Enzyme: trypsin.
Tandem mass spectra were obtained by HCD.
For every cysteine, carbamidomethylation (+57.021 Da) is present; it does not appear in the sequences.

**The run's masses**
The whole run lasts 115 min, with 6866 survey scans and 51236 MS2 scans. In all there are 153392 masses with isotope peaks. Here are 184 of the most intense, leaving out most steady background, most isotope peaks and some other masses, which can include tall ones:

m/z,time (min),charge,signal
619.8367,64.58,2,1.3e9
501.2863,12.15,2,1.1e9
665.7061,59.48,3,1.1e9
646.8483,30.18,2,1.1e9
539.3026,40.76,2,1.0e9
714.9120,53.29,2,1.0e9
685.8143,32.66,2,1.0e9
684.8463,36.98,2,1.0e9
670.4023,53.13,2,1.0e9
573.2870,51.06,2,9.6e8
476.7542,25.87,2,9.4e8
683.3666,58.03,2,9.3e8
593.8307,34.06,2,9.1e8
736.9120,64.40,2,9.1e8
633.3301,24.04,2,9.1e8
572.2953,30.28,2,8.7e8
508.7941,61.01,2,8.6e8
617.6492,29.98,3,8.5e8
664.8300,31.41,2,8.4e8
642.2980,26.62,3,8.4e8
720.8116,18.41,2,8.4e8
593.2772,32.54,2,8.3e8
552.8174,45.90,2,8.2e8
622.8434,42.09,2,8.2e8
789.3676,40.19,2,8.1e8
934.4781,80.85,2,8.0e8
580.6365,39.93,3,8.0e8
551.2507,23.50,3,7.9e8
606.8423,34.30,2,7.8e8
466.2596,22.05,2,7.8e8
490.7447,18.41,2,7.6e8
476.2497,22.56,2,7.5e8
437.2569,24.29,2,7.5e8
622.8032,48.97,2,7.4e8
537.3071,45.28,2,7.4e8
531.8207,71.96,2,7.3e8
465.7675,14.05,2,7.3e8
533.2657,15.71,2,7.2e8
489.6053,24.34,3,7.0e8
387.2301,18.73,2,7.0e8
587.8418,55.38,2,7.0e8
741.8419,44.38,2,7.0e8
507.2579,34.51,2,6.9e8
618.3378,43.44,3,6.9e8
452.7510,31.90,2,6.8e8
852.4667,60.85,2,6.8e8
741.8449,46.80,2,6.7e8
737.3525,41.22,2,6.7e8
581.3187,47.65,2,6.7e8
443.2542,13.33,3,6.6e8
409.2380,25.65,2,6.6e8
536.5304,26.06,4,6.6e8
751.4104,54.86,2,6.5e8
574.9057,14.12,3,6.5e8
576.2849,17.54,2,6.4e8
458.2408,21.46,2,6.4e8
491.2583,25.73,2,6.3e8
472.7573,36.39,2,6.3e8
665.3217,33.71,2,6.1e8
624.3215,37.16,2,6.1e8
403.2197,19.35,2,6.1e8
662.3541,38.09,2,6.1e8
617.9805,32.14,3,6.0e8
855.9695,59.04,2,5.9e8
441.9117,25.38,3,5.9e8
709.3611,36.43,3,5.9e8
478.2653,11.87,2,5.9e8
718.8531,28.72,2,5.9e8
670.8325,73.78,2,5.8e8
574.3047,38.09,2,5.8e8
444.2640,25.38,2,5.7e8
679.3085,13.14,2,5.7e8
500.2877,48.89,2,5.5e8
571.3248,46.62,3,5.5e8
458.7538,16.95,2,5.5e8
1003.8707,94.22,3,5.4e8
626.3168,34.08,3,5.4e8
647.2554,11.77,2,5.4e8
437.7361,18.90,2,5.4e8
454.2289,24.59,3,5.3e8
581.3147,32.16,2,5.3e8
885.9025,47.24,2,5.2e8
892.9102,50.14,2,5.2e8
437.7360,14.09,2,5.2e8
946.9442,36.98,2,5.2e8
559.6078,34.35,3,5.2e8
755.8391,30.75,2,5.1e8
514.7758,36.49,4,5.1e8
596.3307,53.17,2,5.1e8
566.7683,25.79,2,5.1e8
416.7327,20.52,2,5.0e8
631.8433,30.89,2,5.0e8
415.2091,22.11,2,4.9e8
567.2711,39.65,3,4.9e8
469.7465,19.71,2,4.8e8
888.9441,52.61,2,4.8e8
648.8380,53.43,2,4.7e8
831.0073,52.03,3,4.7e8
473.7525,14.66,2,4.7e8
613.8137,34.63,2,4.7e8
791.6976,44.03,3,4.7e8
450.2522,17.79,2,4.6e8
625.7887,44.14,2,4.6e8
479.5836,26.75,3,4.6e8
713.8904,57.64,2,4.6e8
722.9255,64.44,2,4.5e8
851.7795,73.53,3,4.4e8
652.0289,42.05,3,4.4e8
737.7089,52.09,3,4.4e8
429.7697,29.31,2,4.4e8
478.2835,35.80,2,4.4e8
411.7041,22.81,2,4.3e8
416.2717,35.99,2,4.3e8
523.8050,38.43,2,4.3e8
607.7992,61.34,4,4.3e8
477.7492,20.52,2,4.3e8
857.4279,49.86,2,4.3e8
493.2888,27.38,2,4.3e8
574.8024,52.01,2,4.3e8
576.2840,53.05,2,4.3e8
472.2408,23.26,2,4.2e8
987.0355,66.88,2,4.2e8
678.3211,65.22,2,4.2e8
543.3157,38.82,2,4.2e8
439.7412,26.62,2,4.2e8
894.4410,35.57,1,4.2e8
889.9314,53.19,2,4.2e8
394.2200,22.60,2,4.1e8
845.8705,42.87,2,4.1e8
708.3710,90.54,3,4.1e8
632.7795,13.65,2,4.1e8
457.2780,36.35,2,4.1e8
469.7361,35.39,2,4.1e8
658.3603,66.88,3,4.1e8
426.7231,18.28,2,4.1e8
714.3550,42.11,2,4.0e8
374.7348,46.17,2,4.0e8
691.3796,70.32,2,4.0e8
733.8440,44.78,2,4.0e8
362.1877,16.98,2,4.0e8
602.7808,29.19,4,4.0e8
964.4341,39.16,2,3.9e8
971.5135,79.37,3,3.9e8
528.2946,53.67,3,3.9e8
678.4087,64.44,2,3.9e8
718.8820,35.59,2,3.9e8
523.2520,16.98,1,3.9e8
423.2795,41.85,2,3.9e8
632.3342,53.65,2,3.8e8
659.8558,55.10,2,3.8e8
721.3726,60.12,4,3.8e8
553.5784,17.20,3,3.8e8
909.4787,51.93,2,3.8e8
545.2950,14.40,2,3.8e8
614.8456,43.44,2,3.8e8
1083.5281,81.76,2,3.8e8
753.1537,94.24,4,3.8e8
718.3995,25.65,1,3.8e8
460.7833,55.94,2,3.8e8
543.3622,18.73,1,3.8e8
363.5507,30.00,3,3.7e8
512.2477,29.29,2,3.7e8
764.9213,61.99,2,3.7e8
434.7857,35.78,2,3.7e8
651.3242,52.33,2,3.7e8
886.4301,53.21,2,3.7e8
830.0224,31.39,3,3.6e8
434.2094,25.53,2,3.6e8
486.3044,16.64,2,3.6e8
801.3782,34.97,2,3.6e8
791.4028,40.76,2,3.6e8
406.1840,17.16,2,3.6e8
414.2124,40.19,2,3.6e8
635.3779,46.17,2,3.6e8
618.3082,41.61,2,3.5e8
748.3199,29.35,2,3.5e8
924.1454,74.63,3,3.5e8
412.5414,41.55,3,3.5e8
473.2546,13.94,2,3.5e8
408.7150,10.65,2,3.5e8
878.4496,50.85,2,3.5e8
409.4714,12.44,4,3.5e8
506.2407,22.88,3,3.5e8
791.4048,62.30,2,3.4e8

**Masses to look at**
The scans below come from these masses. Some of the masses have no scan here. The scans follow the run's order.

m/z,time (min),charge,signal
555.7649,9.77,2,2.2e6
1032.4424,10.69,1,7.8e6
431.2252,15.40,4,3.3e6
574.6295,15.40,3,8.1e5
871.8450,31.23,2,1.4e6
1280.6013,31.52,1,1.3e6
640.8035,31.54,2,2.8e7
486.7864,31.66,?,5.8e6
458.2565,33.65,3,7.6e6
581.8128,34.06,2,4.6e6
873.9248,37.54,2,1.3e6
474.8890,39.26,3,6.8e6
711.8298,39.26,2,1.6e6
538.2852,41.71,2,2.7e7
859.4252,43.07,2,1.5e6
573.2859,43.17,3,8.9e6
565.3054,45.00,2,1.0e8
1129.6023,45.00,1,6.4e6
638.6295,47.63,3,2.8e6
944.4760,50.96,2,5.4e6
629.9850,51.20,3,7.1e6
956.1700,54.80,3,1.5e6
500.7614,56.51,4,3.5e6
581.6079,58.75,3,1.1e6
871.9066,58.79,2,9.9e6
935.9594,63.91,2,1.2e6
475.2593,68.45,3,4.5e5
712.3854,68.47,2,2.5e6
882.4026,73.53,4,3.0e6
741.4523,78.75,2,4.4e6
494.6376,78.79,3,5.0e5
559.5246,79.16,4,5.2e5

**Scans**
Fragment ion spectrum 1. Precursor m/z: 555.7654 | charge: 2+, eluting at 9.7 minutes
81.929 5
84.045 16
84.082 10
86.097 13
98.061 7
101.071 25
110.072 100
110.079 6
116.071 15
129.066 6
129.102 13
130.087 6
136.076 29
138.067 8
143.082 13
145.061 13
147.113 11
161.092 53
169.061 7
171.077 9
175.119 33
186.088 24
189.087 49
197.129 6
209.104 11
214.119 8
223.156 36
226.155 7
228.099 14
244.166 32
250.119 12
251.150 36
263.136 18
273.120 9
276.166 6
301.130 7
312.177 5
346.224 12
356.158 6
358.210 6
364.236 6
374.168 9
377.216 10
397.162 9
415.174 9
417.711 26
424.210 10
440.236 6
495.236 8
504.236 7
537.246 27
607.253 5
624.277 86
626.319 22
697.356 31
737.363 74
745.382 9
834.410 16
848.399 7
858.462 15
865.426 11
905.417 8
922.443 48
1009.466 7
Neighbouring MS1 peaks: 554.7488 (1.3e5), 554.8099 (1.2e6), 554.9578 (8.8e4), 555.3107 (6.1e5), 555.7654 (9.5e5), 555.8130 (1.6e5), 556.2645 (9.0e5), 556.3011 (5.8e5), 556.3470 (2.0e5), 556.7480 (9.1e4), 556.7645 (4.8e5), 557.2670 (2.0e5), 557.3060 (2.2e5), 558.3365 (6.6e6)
Rank 1: TSGQLSCTTR
Conf.: 99%
Other possibilities: nothing close
Peak assignments:
84.05 immonium Q-NH3
86.10 immonium L/I
101.07 immonium Q
145.06 int(SG)
161.09 a2
171.08 b2-H2O
175.12 y1
186.09 int(GQ)
189.09 b2
228.10 b3-H2O
273.12 int(SGQ)
276.17 y2
356.16 b4-H2O
374.17 b4
377.22 y3
424.21 y7-H2O++
537.25 y4
607.25 y5-NH3
624.28 y5
737.36 y6
848.40 y7-NH3
865.43 y7
905.42 y8-NH3
922.44 y8

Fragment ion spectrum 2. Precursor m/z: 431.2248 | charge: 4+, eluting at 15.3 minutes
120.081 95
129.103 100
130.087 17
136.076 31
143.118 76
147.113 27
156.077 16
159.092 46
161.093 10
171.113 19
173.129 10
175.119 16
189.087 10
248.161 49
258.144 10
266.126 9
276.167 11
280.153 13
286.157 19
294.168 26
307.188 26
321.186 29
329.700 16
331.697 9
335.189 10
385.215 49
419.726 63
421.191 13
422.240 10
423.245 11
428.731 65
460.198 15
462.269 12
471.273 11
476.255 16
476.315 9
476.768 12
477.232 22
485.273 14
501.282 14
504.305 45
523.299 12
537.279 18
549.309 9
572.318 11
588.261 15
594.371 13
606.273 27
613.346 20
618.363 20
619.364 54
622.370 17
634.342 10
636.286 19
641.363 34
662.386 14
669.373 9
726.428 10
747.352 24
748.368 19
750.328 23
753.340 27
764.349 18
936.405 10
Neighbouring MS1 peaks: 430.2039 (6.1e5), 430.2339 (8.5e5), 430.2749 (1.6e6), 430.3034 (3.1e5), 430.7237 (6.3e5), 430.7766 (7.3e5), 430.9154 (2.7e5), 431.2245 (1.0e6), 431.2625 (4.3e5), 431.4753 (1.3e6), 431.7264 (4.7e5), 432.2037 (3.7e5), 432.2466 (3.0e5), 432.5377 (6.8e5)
Rank 1: RHPLHQSLFENDTK
Conf.: 99%
Other possibilities: nothing close
Peak assignments:
120.08 immonium F
129.10 y1-H2O
130.09 y1-NH3
147.11 y1
248.16 y2
266.13 int(HQ)
286.16 b7+++
294.17 b2
321.19 b5++
385.22 b6++
419.73 b7-H2O++
428.73 b7++
476.26 int(QSLF)
477.23 y4
485.27 b8++
504.31 b4
588.26 y5-H2O
606.27 y5
641.36 b5
753.34 y6

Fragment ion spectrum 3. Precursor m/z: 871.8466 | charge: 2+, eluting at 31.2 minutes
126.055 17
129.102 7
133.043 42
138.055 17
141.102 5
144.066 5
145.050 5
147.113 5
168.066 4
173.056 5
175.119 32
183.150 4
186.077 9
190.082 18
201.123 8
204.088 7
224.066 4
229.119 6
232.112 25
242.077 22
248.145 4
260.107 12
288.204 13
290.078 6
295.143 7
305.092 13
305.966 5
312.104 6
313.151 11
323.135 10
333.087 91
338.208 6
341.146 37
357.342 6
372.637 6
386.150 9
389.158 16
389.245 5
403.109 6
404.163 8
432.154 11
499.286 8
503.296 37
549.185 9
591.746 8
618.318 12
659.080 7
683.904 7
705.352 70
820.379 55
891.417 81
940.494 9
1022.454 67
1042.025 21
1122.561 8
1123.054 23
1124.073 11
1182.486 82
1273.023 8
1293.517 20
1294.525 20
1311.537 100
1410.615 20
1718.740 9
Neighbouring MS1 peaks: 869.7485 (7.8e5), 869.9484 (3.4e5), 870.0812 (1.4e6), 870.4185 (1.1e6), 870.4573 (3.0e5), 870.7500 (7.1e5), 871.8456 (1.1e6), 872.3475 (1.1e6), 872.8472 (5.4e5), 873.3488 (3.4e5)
Rank 1: GDCVECMADSDNTIR
Conf.: 99%
Other possibilities: nothing close
Peak assignments:
133.04 immonium C(cam)
173.06 b2
175.12 y1
201.12 int(VE-CO)
229.12 int(VE)
232.11 int(CV-CO)
260.11 int(CV)
288.20 y2
290.08 int(EC)
305.09 a3
333.09 b3
389.25 y3
432.15 b4
503.30 y4
591.75 y10++
618.32 y5
705.35 y6
820.38 y7
891.42 y8
1022.45 y9
1182.49 y10
1293.52 y11-H2O
1294.53 y11-H2O isotope
1311.54 y11
1410.62 y12

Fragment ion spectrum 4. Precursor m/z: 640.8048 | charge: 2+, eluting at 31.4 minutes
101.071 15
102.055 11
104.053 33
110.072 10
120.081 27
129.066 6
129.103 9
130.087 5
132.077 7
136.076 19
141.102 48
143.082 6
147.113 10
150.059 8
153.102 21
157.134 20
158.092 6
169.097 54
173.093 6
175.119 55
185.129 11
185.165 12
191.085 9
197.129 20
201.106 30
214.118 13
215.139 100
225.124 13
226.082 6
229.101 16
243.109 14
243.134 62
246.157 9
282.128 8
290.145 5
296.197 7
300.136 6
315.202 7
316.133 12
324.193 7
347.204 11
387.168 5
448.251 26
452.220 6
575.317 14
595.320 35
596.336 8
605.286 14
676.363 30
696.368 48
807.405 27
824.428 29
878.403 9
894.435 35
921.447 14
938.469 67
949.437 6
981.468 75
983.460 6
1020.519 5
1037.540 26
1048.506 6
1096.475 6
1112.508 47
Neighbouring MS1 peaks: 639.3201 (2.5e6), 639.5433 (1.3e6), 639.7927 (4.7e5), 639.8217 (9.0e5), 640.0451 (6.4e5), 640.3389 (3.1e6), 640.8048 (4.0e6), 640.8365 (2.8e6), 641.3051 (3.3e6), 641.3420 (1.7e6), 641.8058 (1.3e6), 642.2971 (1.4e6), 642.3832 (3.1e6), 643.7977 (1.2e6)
Rank 1: APMSSMTTAIDR
Conf.: 99%
Other possibilities: nothing close
Peak assignments:
104.05 immonium M
141.10 a2
158.09 y1-NH3
169.10 b2
175.12 y1
282.13 b3-H2O
290.15 y2
300.14 b3
316.13 int(PMS)
387.17 b4
575.32 y5
605.29 y11++
676.36 y6
807.41 y7
894.44 y8
981.47 y9
1112.51 y10

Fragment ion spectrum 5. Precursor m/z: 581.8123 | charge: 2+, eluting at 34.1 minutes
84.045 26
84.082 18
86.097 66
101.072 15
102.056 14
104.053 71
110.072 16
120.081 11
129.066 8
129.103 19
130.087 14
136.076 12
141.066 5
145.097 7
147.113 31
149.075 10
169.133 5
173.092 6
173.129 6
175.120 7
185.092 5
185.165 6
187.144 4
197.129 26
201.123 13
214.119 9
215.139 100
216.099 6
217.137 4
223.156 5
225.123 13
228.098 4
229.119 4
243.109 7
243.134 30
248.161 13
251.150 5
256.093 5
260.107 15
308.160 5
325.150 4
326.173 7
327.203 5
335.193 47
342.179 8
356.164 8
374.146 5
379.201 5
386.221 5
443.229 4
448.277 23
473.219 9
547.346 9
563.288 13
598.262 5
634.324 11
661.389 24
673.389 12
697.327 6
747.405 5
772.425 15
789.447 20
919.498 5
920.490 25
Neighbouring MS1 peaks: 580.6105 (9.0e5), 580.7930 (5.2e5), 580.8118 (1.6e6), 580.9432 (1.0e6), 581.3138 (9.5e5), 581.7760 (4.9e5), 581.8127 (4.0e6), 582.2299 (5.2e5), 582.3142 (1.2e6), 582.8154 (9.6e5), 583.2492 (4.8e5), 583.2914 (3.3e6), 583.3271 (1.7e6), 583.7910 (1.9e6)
Rank 1: ELMQNVISTK
Conf.: 99%
Other possibilities: nothing close
Peak assignments:
84.05 immonium E-H2O
84.08 immonium K-NH3
86.10 immonium L/I
101.07 immonium Q
102.06 a1
104.05 immonium M
129.10 y1-H2O
130.09 y1-NH3
147.11 y1
173.13 int(IS-CO)
201.12 int(IS)
214.12 int(NV)
215.14 a2
225.12 b2-H2O
243.11 int(QN)
243.13 b2
248.16 y2
260.11 int(MQ)
327.20 int(NVI)
335.19 y3
342.18 int(QNV)
356.16 b3-H2O
386.22 y7-H2O++
448.28 y4
473.22 int(MQNV)
547.35 y5
598.26 b5-H2O
661.39 y6
772.43 y7-NH3
789.45 y7
920.49 y8

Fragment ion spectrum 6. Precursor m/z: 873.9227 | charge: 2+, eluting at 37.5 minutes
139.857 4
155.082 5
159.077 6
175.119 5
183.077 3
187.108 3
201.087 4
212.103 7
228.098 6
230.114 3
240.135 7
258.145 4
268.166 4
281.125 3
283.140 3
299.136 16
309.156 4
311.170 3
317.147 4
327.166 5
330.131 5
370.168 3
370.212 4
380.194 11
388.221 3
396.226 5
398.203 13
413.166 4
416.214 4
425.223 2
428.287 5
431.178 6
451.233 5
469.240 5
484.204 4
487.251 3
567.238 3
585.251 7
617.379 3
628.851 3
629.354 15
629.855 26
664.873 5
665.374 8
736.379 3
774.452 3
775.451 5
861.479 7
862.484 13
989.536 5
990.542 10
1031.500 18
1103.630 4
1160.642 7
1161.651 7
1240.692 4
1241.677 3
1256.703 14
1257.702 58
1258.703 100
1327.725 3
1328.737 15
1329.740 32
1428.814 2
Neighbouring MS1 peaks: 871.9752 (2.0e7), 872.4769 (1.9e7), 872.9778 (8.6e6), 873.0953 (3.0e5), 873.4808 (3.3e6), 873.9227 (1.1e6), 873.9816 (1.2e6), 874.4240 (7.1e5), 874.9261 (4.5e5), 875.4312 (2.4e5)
Rank 1: (+42.01)-SAETATIPEVSNQETK
Conf.: 90%
Other possibilities: nothing close
Peak assignments:
183.08 b2-H2O
201.09 b2
330.13 b3
413.17 b4-H2O
431.18 b4
484.20 b5-H2O
487.25 y4-H2O
585.25 b6-H2O
1031.50 y9

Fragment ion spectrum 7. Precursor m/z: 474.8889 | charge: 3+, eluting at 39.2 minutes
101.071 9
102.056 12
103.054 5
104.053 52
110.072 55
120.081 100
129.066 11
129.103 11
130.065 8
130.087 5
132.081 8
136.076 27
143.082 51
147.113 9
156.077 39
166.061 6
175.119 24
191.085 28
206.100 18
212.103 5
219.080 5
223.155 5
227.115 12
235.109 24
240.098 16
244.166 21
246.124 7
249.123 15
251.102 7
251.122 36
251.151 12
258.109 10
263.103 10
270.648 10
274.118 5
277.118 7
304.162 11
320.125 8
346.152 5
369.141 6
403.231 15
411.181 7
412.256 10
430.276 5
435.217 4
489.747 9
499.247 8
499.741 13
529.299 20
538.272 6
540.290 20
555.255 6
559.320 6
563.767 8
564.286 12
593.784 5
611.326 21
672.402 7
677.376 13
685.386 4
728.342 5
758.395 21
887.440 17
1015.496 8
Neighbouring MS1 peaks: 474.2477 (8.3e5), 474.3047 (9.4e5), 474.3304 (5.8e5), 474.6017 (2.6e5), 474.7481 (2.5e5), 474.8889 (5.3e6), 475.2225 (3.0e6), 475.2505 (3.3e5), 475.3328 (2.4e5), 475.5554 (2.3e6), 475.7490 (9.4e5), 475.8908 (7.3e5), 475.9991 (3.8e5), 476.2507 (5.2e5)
Rank 1: MFEQEFAHVER
Conf.: 99%
Other possibilities: nothing close
Peak assignments:
101.07 immonium Q
102.06 immonium E
104.05 immonium M
110.07 immonium H
120.08 immonium F
175.12 y1
240.10 int(EQ-H2O)
249.12 int(FE-CO)
251.12 a2
258.11 int(EQ)
270.65 y4++
277.12 int(FE)
304.16 y2
403.23 y3
435.22 y7-H2O++
499.25 y8-H2O++
499.74 y8-NH3++
540.29 y4
563.77 y9-H2O++
611.33 y5
758.40 y6
887.44 y7
1015.50 y8

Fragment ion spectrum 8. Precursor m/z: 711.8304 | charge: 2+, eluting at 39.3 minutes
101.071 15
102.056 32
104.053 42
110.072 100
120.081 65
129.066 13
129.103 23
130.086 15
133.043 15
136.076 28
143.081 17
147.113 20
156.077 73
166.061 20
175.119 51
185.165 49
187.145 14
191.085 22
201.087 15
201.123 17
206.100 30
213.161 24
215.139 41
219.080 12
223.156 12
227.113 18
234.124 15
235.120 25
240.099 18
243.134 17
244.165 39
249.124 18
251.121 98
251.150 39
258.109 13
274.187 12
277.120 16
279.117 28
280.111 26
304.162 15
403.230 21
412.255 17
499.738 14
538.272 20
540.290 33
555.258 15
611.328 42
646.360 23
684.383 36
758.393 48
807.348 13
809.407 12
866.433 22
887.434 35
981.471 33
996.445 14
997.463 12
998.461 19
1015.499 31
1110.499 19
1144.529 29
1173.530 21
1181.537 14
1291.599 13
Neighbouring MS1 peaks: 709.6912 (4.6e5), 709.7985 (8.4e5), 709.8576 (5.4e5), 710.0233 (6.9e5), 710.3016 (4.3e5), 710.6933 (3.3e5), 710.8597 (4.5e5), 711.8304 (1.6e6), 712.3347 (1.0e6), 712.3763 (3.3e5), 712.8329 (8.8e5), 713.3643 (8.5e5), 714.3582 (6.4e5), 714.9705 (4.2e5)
The same neutral mass as scan 7, at another charge and at about the same time. Shared peaks include scan 7's y1, y2, y3, y4, y5, y6, y7 and y8.
Rank 1: MFEQEFAHVER
Conf.: 99%
Other possibilities: nothing close
Peak assignments:
101.07 immonium Q
102.06 immonium E
104.05 immonium M
110.07 immonium H
120.08 immonium F
175.12 y1
251.12 a2
279.12 b2
304.16 y2
403.23 y3
499.74 y8-NH3++
540.29 y4
611.33 y5
758.39 y6
887.43 y7
998.46 y8-NH3
1015.50 y8
1144.53 y9
1291.60 y10

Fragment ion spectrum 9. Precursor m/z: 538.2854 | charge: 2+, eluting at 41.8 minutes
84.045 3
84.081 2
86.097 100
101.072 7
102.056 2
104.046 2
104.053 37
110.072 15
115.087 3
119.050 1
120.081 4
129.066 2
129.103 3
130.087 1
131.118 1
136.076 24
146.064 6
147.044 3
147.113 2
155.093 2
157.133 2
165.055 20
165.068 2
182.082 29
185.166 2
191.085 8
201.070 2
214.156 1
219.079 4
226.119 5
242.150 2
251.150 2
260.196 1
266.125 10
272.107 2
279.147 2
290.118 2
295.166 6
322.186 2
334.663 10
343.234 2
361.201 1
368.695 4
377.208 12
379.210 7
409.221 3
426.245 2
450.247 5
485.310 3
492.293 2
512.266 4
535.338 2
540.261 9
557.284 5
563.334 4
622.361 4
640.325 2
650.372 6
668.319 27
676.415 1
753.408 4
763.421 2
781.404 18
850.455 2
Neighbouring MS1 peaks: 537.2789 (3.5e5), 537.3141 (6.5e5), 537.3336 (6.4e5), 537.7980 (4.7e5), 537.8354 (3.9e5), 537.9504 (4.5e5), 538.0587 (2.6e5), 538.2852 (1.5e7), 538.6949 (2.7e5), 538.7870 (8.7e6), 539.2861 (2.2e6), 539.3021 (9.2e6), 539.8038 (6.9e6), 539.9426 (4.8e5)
Rank 1: MSALHQIIY
Conf.: 98%
Other possibilities: nothing close
Peak assignments:
84.05 immonium Q-NH3
86.10 immonium L/I
101.07 immonium Q
104.05 immonium M
110.07 immonium H
136.08 immonium Y
182.08 y1
191.09 a2
201.07 b2-H2O
214.16 int(QI-CO)
219.08 b2
242.15 int(QI)
251.15 int(LH)
266.13 int(HQ)
272.11 b3-H2O
290.12 b3
295.17 y2
322.19 int(ALH)
334.66 b6++
379.21 int(LHQ)
409.22 int(SALH)
450.25 int(ALHQ)
492.29 int(LHQI)
512.27 a5
540.26 b5
640.33 a6
668.32 b6
753.41 a7
781.40 b7

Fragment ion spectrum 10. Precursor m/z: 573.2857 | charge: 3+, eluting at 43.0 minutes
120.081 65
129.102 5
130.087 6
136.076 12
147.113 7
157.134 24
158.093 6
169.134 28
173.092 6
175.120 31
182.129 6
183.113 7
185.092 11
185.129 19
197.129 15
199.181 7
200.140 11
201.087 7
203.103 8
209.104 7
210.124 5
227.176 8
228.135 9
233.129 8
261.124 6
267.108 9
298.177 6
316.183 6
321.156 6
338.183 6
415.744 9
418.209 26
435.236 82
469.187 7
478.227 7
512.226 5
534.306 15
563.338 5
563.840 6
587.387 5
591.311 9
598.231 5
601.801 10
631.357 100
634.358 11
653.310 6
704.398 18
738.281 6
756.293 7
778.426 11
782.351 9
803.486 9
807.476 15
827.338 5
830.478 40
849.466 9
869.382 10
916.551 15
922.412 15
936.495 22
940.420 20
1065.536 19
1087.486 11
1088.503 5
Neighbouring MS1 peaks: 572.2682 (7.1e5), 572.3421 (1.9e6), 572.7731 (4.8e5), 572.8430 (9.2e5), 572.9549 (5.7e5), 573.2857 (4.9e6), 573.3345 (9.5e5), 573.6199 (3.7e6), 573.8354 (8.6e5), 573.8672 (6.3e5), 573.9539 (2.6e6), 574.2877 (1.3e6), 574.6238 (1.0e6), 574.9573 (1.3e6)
Rank 1: LAEMAHESAFPVPYR
Conf.: 99%
Other possibilities: nothing close
Peak assignments:
120.08 immonium F
136.08 immonium Y
157.13 a2
158.09 y1-NH3
169.13 int(PV-CO)
173.09 int(AE-CO)
175.12 y1
185.13 b2
197.13 int(PV)
201.09 int(AE)
209.10 int(AH)
233.13 int(PY-CO)
261.12 int(PY)
267.11 int(HE)
316.18 y5++
321.16 y2-NH3
338.18 y2
418.21 y3-NH3
435.24 y3
469.19 int(EMAH)
534.31 y4
601.80 y10++
631.36 y5
653.31 b6
778.43 y6
782.35 b7
849.47 y7
869.38 b8
922.41 b9-H2O
936.50 y8
940.42 b9
1065.54 y9
1087.49 b10
Probable second peptide in the scan: QVLVLITSDR [z=2] - b2 228.14, y4 478.23, y5 591.31, y6 704.40, y8 916.55

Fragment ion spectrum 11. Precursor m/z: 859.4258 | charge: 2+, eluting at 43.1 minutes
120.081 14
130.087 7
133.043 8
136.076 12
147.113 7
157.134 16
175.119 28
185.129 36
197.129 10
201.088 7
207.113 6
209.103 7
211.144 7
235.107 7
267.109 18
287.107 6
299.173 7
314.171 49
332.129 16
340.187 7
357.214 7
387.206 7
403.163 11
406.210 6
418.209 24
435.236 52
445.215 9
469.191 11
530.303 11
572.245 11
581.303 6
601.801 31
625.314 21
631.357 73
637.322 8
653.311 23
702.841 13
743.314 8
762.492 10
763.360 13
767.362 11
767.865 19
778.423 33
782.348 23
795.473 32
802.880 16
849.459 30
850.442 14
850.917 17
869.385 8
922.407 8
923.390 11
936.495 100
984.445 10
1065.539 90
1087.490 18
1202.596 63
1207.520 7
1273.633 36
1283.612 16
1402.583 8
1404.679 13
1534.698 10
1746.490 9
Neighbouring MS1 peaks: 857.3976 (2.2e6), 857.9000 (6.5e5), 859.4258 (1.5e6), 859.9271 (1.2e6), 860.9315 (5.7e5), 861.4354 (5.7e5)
Same neutral mass as scan 10, at another charge and at about the same time. Recurring here: scan 10's y1, y3, y5, y6, y7, y8, y9 and y10++.
Rank 1: LAEMAHESAFPVPYR
Conf.: 99%
Other possibilities: nothing close
Peak assignments:
120.08 immonium F
136.08 immonium Y
157.13 a2
175.12 y1
185.13 b2
197.13 int(PV)
201.09 int(AE)
209.10 int(AH)
267.11 int(HE)
314.17 b3
332.13 int(AEM)
403.16 int(AEMA)
418.21 y3-NH3
435.24 y3
445.22 b4
601.80 y10++
625.31 a6
631.36 y5
637.32 y11++
653.31 b6
702.84 y12++
763.36 b14-H2O++
767.36 y13++
767.87 y13++ isotope
778.42 y6
782.35 b7
802.88 y14++
849.46 y7
850.92 parent-NH3++
869.39 b8
922.41 b9-H2O
936.50 y8
1065.54 y9
1087.49 b10
1202.60 y10
1273.63 y11
1283.61 b12
1404.68 y12

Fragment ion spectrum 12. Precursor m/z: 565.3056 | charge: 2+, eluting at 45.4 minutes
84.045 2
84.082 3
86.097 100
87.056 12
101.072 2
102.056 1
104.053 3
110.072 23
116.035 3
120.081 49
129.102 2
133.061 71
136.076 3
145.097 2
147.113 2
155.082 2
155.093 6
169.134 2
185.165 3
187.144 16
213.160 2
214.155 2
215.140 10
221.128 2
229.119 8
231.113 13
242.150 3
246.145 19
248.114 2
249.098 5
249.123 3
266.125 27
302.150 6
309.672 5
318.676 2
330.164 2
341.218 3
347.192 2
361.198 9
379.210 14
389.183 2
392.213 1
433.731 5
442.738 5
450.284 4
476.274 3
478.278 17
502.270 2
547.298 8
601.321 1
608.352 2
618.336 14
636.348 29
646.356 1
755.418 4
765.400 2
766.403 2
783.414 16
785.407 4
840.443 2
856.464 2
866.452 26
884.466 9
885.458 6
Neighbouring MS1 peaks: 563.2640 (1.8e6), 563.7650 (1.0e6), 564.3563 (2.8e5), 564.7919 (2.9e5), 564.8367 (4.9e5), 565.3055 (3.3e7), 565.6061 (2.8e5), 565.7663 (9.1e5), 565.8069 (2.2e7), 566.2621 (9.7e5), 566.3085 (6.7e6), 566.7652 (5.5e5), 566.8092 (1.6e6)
Rank 1: HQLVSAFTLN
Conf.: 99%
Other possibilities: nothing close
Peak assignments:
84.05 immonium Q-NH3
86.10 immonium L/I
87.06 immonium N
101.07 immonium Q
110.07 immonium H
116.04 y1-NH3
120.08 immonium F
133.06 y1
185.17 int(LV-CO)
187.14 int(TL-CO)
213.16 int(LV)
214.16 int(QL-CO)
215.14 int(TL)
221.13 int(FT-CO)
229.12 y2-NH3
231.11 int(FT-H2O)
242.15 int(QL)
246.15 y2
248.11 b2-H2O
249.10 b2-NH3
249.12 int(FT)
266.13 b2
309.67 b6-H2O++
318.68 b6++
330.16 y3-NH3
341.22 int(QLV)
347.19 y3
361.20 b3-H2O
379.21 b3
392.21 b7++
433.73 b8-H2O++
442.74 b8++
450.28 a4
478.28 b4
547.30 b5-H2O
608.35 a6
618.34 b6-H2O
636.35 b6
755.42 a7
765.40 b7-H2O
783.41 b7
856.46 a8
866.45 b8-H2O
884.47 b8

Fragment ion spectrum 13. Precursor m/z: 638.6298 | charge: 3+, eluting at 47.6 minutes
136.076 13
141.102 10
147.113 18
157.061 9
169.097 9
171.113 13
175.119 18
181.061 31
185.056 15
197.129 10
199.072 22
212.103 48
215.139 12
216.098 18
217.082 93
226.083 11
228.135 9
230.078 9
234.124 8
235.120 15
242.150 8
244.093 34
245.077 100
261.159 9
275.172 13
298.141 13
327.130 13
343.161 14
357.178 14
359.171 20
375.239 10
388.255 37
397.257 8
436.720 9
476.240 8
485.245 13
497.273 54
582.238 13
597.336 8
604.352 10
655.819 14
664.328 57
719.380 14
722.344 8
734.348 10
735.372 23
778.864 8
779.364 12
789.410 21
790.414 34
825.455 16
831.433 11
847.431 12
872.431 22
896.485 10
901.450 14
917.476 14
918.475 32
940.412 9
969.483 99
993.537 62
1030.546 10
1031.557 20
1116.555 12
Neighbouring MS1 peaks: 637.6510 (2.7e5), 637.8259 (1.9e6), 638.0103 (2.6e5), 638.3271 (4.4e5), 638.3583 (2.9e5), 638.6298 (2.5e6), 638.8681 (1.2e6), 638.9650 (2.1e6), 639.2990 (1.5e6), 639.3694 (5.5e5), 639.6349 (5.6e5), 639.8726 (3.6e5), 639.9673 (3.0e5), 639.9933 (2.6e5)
Rank 1: DELNDPNFPHTMDLGAK
Conf.: 99%
Other possibilities: nothing close
Peak assignments:
147.11 y1
217.08 a2
242.15 int(LGA)
245.08 b2
275.17 y3
327.13 int(NDP)
343.16 int(LND)
357.18 int(ELN)
359.17 int(PNF)
388.26 y4
436.72 y8++
476.24 y9-H2O++
485.25 y9++
582.24 int(PHTMD)
655.82 y12-NH3++
664.33 y12++
735.37 y7
778.86 y14++
779.36 y14++ isotope
872.43 y8
969.48 y9
1116.56 y10
Probable second peptide in the scan: GLIPAEVAEHLK [z=2] - b2 171.11, y3 397.26, y5 597.34, y8 896.49, y9 993.54

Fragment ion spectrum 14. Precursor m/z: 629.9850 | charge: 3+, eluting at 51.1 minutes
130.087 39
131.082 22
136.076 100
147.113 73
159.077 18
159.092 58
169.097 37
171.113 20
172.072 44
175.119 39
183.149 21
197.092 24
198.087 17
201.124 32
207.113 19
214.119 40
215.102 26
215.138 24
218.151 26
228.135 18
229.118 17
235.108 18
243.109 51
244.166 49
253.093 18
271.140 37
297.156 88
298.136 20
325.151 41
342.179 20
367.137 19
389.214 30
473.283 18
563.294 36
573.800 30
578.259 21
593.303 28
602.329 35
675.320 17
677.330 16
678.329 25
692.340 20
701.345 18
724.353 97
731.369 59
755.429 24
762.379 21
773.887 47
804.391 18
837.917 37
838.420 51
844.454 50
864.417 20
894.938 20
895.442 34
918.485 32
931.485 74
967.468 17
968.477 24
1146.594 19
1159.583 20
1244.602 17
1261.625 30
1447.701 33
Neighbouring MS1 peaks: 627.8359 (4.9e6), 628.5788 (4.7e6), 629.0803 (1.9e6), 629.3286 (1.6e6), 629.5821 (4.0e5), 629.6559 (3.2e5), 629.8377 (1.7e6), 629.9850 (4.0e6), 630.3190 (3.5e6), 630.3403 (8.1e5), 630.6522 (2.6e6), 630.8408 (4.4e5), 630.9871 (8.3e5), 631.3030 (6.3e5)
Rank 1: VNGAVWDLDRPFEGNAK
Conf.: 99%
Other possibilities: nothing close
Peak assignments:
130.09 y1-NH3
147.11 y1
159.09 immonium W
171.11 int(AV)
172.07 int(NG)
197.09 b2-NH3
201.12 y2-NH3
214.12 b2
218.15 y2
228.14 int(GAV)
229.12 int(DL)
243.11 int(NGA)
271.14 b3
325.15 b4-NH3
342.18 b4
389.21 y4
573.80 y10++
677.33 b12-NH3++
724.35 y12++
762.38 y7
773.89 y13++
837.92 y15++
838.42 y15++ isotope
894.94 y16++
895.44 y16++ isotope
918.49 y8
1146.59 y10
1244.60 y11-NH3
1261.63 y11
1447.70 y12

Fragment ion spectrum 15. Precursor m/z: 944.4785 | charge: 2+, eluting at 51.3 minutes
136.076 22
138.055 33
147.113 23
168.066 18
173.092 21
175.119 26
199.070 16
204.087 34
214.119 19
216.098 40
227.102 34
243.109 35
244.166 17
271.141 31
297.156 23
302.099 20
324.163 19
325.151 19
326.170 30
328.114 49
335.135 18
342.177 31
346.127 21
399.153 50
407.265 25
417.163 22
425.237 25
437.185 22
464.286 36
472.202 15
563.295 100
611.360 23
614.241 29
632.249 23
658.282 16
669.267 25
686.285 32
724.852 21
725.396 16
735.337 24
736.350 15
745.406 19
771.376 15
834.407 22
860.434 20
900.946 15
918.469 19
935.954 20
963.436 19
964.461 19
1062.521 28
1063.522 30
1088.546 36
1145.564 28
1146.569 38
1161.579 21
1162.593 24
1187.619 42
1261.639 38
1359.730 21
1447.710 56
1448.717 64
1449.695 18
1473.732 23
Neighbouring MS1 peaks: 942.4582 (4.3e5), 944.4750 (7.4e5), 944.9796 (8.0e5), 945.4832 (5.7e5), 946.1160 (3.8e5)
The same neutral mass as scan 14, in a different charge state and at about the same time. The peaks in common include that scan's b2, b3, b4, y1, y8, y10, y11 and y12.
Rank 1: VNGAVWDLDRPFEGNAK
Conf.: 75%
Other possibilities: nothing close
Peak assignments:
147.11 y1
214.12 b2
271.14 b3
324.16 b4-H2O
325.15 b4-NH3
342.18 b4
918.47 y8
935.95 parent-NH3++
1146.57 y10
1261.64 y11
1447.71 y12
1448.72 y12 isotope

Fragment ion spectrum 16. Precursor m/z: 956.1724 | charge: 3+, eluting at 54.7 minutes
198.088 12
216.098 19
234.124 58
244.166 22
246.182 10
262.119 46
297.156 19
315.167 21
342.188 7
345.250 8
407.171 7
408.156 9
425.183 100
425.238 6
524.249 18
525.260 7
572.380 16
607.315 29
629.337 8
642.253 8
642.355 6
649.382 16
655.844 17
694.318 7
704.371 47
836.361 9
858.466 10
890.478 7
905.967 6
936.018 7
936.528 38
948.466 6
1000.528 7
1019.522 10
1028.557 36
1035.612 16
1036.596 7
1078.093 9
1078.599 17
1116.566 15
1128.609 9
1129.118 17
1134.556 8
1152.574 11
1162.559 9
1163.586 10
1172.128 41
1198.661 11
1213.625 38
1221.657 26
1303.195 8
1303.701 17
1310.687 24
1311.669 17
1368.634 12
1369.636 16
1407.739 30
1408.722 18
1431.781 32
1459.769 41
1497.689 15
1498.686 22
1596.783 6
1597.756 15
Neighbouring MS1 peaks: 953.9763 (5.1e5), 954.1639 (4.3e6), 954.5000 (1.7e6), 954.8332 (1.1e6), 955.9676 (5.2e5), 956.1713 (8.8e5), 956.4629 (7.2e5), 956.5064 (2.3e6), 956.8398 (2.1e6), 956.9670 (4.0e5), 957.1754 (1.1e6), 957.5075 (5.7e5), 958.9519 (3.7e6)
Rank 1: NFYVSTVGQRPPLPPPPATCDLNVVK
Conf.: 99%
Other possibilities: nothing close
Peak assignments:
234.12 a2
246.18 y2
262.12 b2
342.19 int(GQR)
345.25 y3
407.17 b3-H2O
408.16 b3-NH3
425.18 b3
524.25 b4
572.38 y5
607.32 y11++
642.25 int(PPATCD)
655.84 y12++
694.32 b6-H2O
704.37 y13++
936.02 y17++
1019.52 y9
1028.56 y19++
1078.09 y20++
1078.60 y20++ isotope
1116.57 y10
1128.61 y21++
1129.12 y21++ isotope
1134.56 b10-H2O
1152.57 b10
1172.13 y22++
1213.63 y11
1221.66 y23++
1303.20 y24++
1303.70 y24++ isotope
1310.69 y12
1407.74 y13
1431.78 a13
1459.77 b13

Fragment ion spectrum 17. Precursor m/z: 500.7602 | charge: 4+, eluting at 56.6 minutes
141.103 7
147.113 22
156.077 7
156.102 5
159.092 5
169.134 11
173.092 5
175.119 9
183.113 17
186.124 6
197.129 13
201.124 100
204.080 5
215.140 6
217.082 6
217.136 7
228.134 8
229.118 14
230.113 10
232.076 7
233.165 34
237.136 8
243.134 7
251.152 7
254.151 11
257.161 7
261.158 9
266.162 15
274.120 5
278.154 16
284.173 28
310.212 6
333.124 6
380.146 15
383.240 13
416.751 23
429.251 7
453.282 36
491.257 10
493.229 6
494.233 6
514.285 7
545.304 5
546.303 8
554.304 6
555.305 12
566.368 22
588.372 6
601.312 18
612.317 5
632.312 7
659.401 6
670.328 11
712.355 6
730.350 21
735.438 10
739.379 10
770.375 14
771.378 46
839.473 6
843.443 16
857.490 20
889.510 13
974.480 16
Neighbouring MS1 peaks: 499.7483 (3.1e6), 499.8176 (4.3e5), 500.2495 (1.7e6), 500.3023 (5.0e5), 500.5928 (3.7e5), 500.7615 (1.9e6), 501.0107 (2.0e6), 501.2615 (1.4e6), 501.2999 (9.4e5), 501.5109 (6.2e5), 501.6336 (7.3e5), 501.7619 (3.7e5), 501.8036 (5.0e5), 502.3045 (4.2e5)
Rank 1: AGKPVICATQMLESMVHK
Conf.: 99%
Other possibilities: nothing close
Peak assignments:
147.11 y1
257.16 b3
266.16 y2-H2O
284.17 y2
310.21 int(PVI)
333.12 int(CAT)
383.24 y3
453.28 b5
514.29 y4
566.37 b6
601.31 y5
730.35 y6
843.44 y7
974.48 y8

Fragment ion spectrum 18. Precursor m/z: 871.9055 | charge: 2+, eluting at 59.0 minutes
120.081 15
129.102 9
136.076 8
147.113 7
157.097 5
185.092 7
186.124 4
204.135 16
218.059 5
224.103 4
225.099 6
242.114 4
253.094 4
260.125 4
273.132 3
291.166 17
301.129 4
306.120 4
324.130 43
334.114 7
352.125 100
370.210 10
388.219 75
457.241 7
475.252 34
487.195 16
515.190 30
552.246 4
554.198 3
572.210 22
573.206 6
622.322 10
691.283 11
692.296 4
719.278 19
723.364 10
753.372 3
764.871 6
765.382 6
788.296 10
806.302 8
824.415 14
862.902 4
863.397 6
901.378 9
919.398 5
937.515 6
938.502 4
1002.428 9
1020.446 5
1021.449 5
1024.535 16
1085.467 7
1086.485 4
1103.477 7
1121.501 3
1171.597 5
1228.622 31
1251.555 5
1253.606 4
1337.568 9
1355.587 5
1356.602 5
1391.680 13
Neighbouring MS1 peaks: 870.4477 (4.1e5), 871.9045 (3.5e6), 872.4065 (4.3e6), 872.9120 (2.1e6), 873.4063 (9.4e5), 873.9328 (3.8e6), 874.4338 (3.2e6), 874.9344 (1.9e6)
Rank 1: (+42.01)-GDHYGFSLTTFSPSGK
Conf.: 99%
Other possibilities: nothing close
Peak assignments:
120.08 immonium F
129.10 y1-H2O
136.08 immonium Y
147.11 y1
157.10 int(SP-CO)
185.09 int(SP)
186.12 y2-H2O
204.14 y2
224.10 int(PSG-H2O)
225.10 int(DH-CO)
242.11 int(PSG)
253.09 int(DH)
273.13 int(HY-CO)
291.17 y3
301.13 int(HY)
324.13 a3
334.11 b3-H2O
352.13 b3
370.21 y4-H2O
388.22 y4
457.24 y5-H2O
475.25 y5
487.20 a4
515.19 b4
552.25 b10-H2O++
554.20 b5-H2O
572.21 b5
622.32 y6
691.28 a6
719.28 b6
723.36 y7
764.87 y14++
788.30 b7-H2O
806.30 b7
824.42 y8
862.90 parent-H2O++
863.40 parent-NH3++
901.38 b8-H2O
919.40 b8
937.52 y9
1002.43 b9-H2O
1020.45 b9
1021.45 b9 isotope
1024.54 y10
1103.48 b10-H2O
1121.50 b10
1171.60 y11
1228.62 y12
1337.57 b12-H2O
1355.59 b12
1356.60 b12 isotope
1391.68 y13

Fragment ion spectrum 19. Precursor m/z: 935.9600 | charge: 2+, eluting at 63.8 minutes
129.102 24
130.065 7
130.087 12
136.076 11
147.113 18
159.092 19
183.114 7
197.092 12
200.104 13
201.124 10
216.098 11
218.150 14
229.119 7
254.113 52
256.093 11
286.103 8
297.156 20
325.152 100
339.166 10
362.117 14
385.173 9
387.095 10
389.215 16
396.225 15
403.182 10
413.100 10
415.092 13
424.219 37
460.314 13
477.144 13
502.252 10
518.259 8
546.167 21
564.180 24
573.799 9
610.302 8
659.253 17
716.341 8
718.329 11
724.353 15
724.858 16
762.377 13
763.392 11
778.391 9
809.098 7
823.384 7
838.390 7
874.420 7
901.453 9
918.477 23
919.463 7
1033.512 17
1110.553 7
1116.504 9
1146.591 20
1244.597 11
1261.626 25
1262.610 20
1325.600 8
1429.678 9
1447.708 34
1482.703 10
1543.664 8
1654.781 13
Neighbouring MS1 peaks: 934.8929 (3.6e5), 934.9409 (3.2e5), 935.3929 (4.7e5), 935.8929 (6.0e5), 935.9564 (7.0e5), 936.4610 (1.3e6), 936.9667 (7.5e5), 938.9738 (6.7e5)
Compared with scan 14, the neutral mass is about 17.03 Da lighter. The peaks in common include that scan's y4, y7, y8, y10, y10++, y11, y12 and y12++. Moved by the same mass: scan 14's b2 to 197.09, b3 to 254.11, b4 to 325.15.
Rank 1: VN(-17.03)GAVWDLDRPFEGNAK
Conf.: 75%
Other possibilities: nothing close
Peak assignments:
129.10 y1-H2O
130.09 y1-NH3
147.11 y1
159.09 immonium W
197.09 b2
201.12 y2-NH3
218.15 y2
229.12 int(DL)
254.11 b3
297.16 a4
325.15 b4
389.22 y4
396.23 a5
424.22 b5
518.26 y5
573.80 y10++
610.30 b6
724.35 y12++
724.86 y12++ isotope
762.38 y7
901.45 y8-NH3
918.48 y8
1033.51 y9
1146.59 y10
1244.60 y11-NH3
1261.63 y11
1429.68 y12-H2O
1447.71 y12
1482.70 b13

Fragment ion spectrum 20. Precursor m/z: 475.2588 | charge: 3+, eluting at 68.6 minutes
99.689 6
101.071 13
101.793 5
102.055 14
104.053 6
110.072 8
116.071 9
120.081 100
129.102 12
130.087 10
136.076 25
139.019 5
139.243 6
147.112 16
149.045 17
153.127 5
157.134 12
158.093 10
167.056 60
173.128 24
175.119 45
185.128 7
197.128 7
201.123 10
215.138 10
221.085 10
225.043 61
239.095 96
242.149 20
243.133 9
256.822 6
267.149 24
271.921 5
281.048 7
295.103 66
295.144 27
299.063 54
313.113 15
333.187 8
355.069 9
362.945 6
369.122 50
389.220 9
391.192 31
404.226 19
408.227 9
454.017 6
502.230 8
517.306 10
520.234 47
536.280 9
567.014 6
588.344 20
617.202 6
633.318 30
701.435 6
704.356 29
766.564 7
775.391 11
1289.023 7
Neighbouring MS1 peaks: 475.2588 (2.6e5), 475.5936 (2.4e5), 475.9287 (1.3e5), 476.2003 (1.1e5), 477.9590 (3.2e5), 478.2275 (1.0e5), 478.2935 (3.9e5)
Rank 1: FFIQLAALESER
Conf.: 99%
Other possibilities: nothing close
Peak assignments:
101.07 immonium Q
102.06 immonium E
120.08 immonium F
158.09 y1-NH3
175.12 y1
267.15 a2
295.14 b2
389.22 int(FIQ)
391.19 y3
408.23 b3
520.23 y4
536.28 b4
633.32 y5
704.36 y6
775.39 y7

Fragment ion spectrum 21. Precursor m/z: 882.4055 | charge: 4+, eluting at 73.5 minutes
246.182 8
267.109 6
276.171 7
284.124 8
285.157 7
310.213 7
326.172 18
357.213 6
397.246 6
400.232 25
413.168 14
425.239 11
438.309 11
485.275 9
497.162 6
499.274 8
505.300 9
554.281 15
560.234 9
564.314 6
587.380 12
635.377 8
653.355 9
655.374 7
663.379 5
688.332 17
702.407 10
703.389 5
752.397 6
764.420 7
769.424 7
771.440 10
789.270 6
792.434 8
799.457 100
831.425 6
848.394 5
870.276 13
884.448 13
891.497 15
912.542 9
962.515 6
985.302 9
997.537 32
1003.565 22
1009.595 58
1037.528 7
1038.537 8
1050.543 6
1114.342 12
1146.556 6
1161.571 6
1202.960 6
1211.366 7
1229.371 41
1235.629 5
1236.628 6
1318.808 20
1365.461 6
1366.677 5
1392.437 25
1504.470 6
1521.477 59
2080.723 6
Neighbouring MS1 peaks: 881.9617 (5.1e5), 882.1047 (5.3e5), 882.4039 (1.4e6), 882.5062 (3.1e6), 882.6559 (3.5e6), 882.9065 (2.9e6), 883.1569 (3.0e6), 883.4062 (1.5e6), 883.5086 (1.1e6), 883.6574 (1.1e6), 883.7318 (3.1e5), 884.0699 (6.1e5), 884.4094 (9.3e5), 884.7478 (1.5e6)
Rank 1: DDEDEEHDEDYEPEGEFKPVIPLPDLVEVK
Conf.: 99%
Other possibilities: nothing close
Peak assignments:
246.18 y2
267.11 int(EH)
276.17 int(FK)
284.12 int(PEG)
310.21 int(PVI)
326.17 int(LPD)
357.21 y3-H2O
400.23 y7++
413.17 int(EPEG)
425.24 int(PDLV)
438.31 int(KPVI)
497.16 int(HDED)
505.30 y9++
554.28 int(PDLVE)
560.23 int(PEGEF)
587.38 y5
635.38 int(PLPDLV)
653.36 int(PDLVEV)
688.33 int(PEGEFK)
702.41 y6
799.46 y7
870.28 b7
912.54 y8
985.30 b8
1003.57 y18++
1009.60 y9
1114.34 b9
1202.96 b20++
1211.37 b10-H2O
1229.37 b10
1318.81 y12
1392.44 b11
1521.48 b12
2080.72 b17

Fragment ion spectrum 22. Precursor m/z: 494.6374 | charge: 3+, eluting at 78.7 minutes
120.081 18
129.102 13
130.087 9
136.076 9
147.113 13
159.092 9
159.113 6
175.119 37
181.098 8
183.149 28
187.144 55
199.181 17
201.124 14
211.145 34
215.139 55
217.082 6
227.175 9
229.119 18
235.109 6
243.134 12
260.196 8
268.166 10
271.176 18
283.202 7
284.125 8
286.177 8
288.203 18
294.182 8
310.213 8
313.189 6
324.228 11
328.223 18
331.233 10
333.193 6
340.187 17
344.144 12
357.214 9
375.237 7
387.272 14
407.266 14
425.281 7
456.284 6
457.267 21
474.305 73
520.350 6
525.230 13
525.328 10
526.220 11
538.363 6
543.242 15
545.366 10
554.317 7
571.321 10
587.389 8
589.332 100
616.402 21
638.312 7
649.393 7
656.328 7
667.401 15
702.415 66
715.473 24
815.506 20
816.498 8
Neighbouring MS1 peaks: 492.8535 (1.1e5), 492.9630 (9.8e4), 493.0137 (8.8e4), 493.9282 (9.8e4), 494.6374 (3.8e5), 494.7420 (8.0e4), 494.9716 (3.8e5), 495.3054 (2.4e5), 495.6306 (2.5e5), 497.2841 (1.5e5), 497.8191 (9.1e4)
Rank 1: TLLEPLLLDSVIR
Conf.: 99%
Other possibilities: nothing close
Peak assignments:
175.12 y1
183.15 int(PL-CO)
187.14 a2
199.18 int(LL-CO)
201.12 int(LD-CO)
211.15 int(PL)
215.14 b2
227.18 int(LL)
229.12 int(LD)
243.13 int(LE)
271.18 y2-NH3
288.20 y2
310.21 b3-H2O
324.23 int(PLL)
328.22 b3
340.19 int(LEP)
387.27 y3
457.27 b4
474.31 y4
554.32 b5
571.32 y5-H2O
589.33 y5
649.39 b6-H2O
667.40 b6
702.42 y6
815.51 y7

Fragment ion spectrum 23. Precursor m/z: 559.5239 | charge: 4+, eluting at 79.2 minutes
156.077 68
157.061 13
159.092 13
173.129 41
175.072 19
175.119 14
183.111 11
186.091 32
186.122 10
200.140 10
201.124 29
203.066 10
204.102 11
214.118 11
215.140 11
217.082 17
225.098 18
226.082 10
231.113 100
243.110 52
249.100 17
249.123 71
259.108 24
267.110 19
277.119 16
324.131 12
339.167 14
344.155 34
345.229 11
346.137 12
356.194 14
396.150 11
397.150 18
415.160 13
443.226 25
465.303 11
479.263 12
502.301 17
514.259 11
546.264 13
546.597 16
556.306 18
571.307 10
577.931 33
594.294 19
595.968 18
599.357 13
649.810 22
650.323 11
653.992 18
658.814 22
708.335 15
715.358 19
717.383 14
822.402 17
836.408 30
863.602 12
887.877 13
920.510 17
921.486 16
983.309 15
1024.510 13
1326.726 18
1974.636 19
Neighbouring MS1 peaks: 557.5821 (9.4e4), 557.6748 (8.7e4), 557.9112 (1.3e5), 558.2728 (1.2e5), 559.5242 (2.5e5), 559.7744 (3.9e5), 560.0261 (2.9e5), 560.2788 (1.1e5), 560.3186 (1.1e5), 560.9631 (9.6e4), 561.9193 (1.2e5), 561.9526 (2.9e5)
Rank 1: EFSSINQIEHEVEHLVTSH
Conf.: 99%
Other possibilities: nothing close
Peak assignments:
156.08 y1
225.10 y2-H2O
243.11 y2
249.12 a2
259.11 b2-H2O
277.12 b2
344.16 y3
346.14 b3-H2O
356.19 int(INQ)
396.15 int(EHE)
443.23 y4
479.26 int(VEHL)
546.26 b5-H2O
556.31 y5
594.29 y10++
649.81 y11-H2O++
658.81 y11++
715.36 y12++
822.40 y7
836.41 y14++
921.49 y8

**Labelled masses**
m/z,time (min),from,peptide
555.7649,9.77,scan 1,TSGQLSCTTR
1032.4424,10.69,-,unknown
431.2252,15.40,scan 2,RHPLHQSLFENDTK
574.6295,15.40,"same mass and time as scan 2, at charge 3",RHPLHQSLFENDTK
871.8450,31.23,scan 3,GDCVECMADSDNTIR
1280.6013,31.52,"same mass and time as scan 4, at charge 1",APMSSMTTAIDR
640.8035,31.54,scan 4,APMSSMTTAIDR
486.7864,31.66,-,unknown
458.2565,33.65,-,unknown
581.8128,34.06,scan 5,ELMQNVISTK
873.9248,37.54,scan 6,(+42.01)-SAETATIPEVSNQETK
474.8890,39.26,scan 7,MFEQEFAHVER
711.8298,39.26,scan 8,MFEQEFAHVER
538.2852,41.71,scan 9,MSALHQIIY
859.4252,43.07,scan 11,LAEMAHESAFPVPYR
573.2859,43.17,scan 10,LAEMAHESAFPVPYR
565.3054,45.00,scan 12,HQLVSAFTLN
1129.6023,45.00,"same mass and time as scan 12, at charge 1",HQLVSAFTLN
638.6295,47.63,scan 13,DELNDPNFPHTMDLGAK
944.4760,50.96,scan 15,VNGAVWDLDRPFEGNAK (uncertain)
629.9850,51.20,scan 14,VNGAVWDLDRPFEGNAK
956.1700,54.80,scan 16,NFYVSTVGQRPPLPPPPATCDLNVVK
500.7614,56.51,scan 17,AGKPVICATQMLESMVHK
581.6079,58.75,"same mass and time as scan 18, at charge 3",(+42.01)-GDHYGFSLTTFSPSGK
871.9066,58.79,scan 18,(+42.01)-GDHYGFSLTTFSPSGK
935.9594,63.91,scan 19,VN(-17.03)GAVWDLDRPFEGNAK (uncertain)
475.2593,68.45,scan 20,FFIQLAALESER
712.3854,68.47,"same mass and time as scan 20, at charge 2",FFIQLAALESER
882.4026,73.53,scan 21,DDEDEEHDEDYEPEGEFKPVIPLPDLVEVK
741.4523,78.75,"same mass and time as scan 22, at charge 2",TLLEPLLLDSVIR
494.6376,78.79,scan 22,TLLEPLLLDSVIR
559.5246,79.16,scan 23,EFSSINQIEHEVEHLVTSH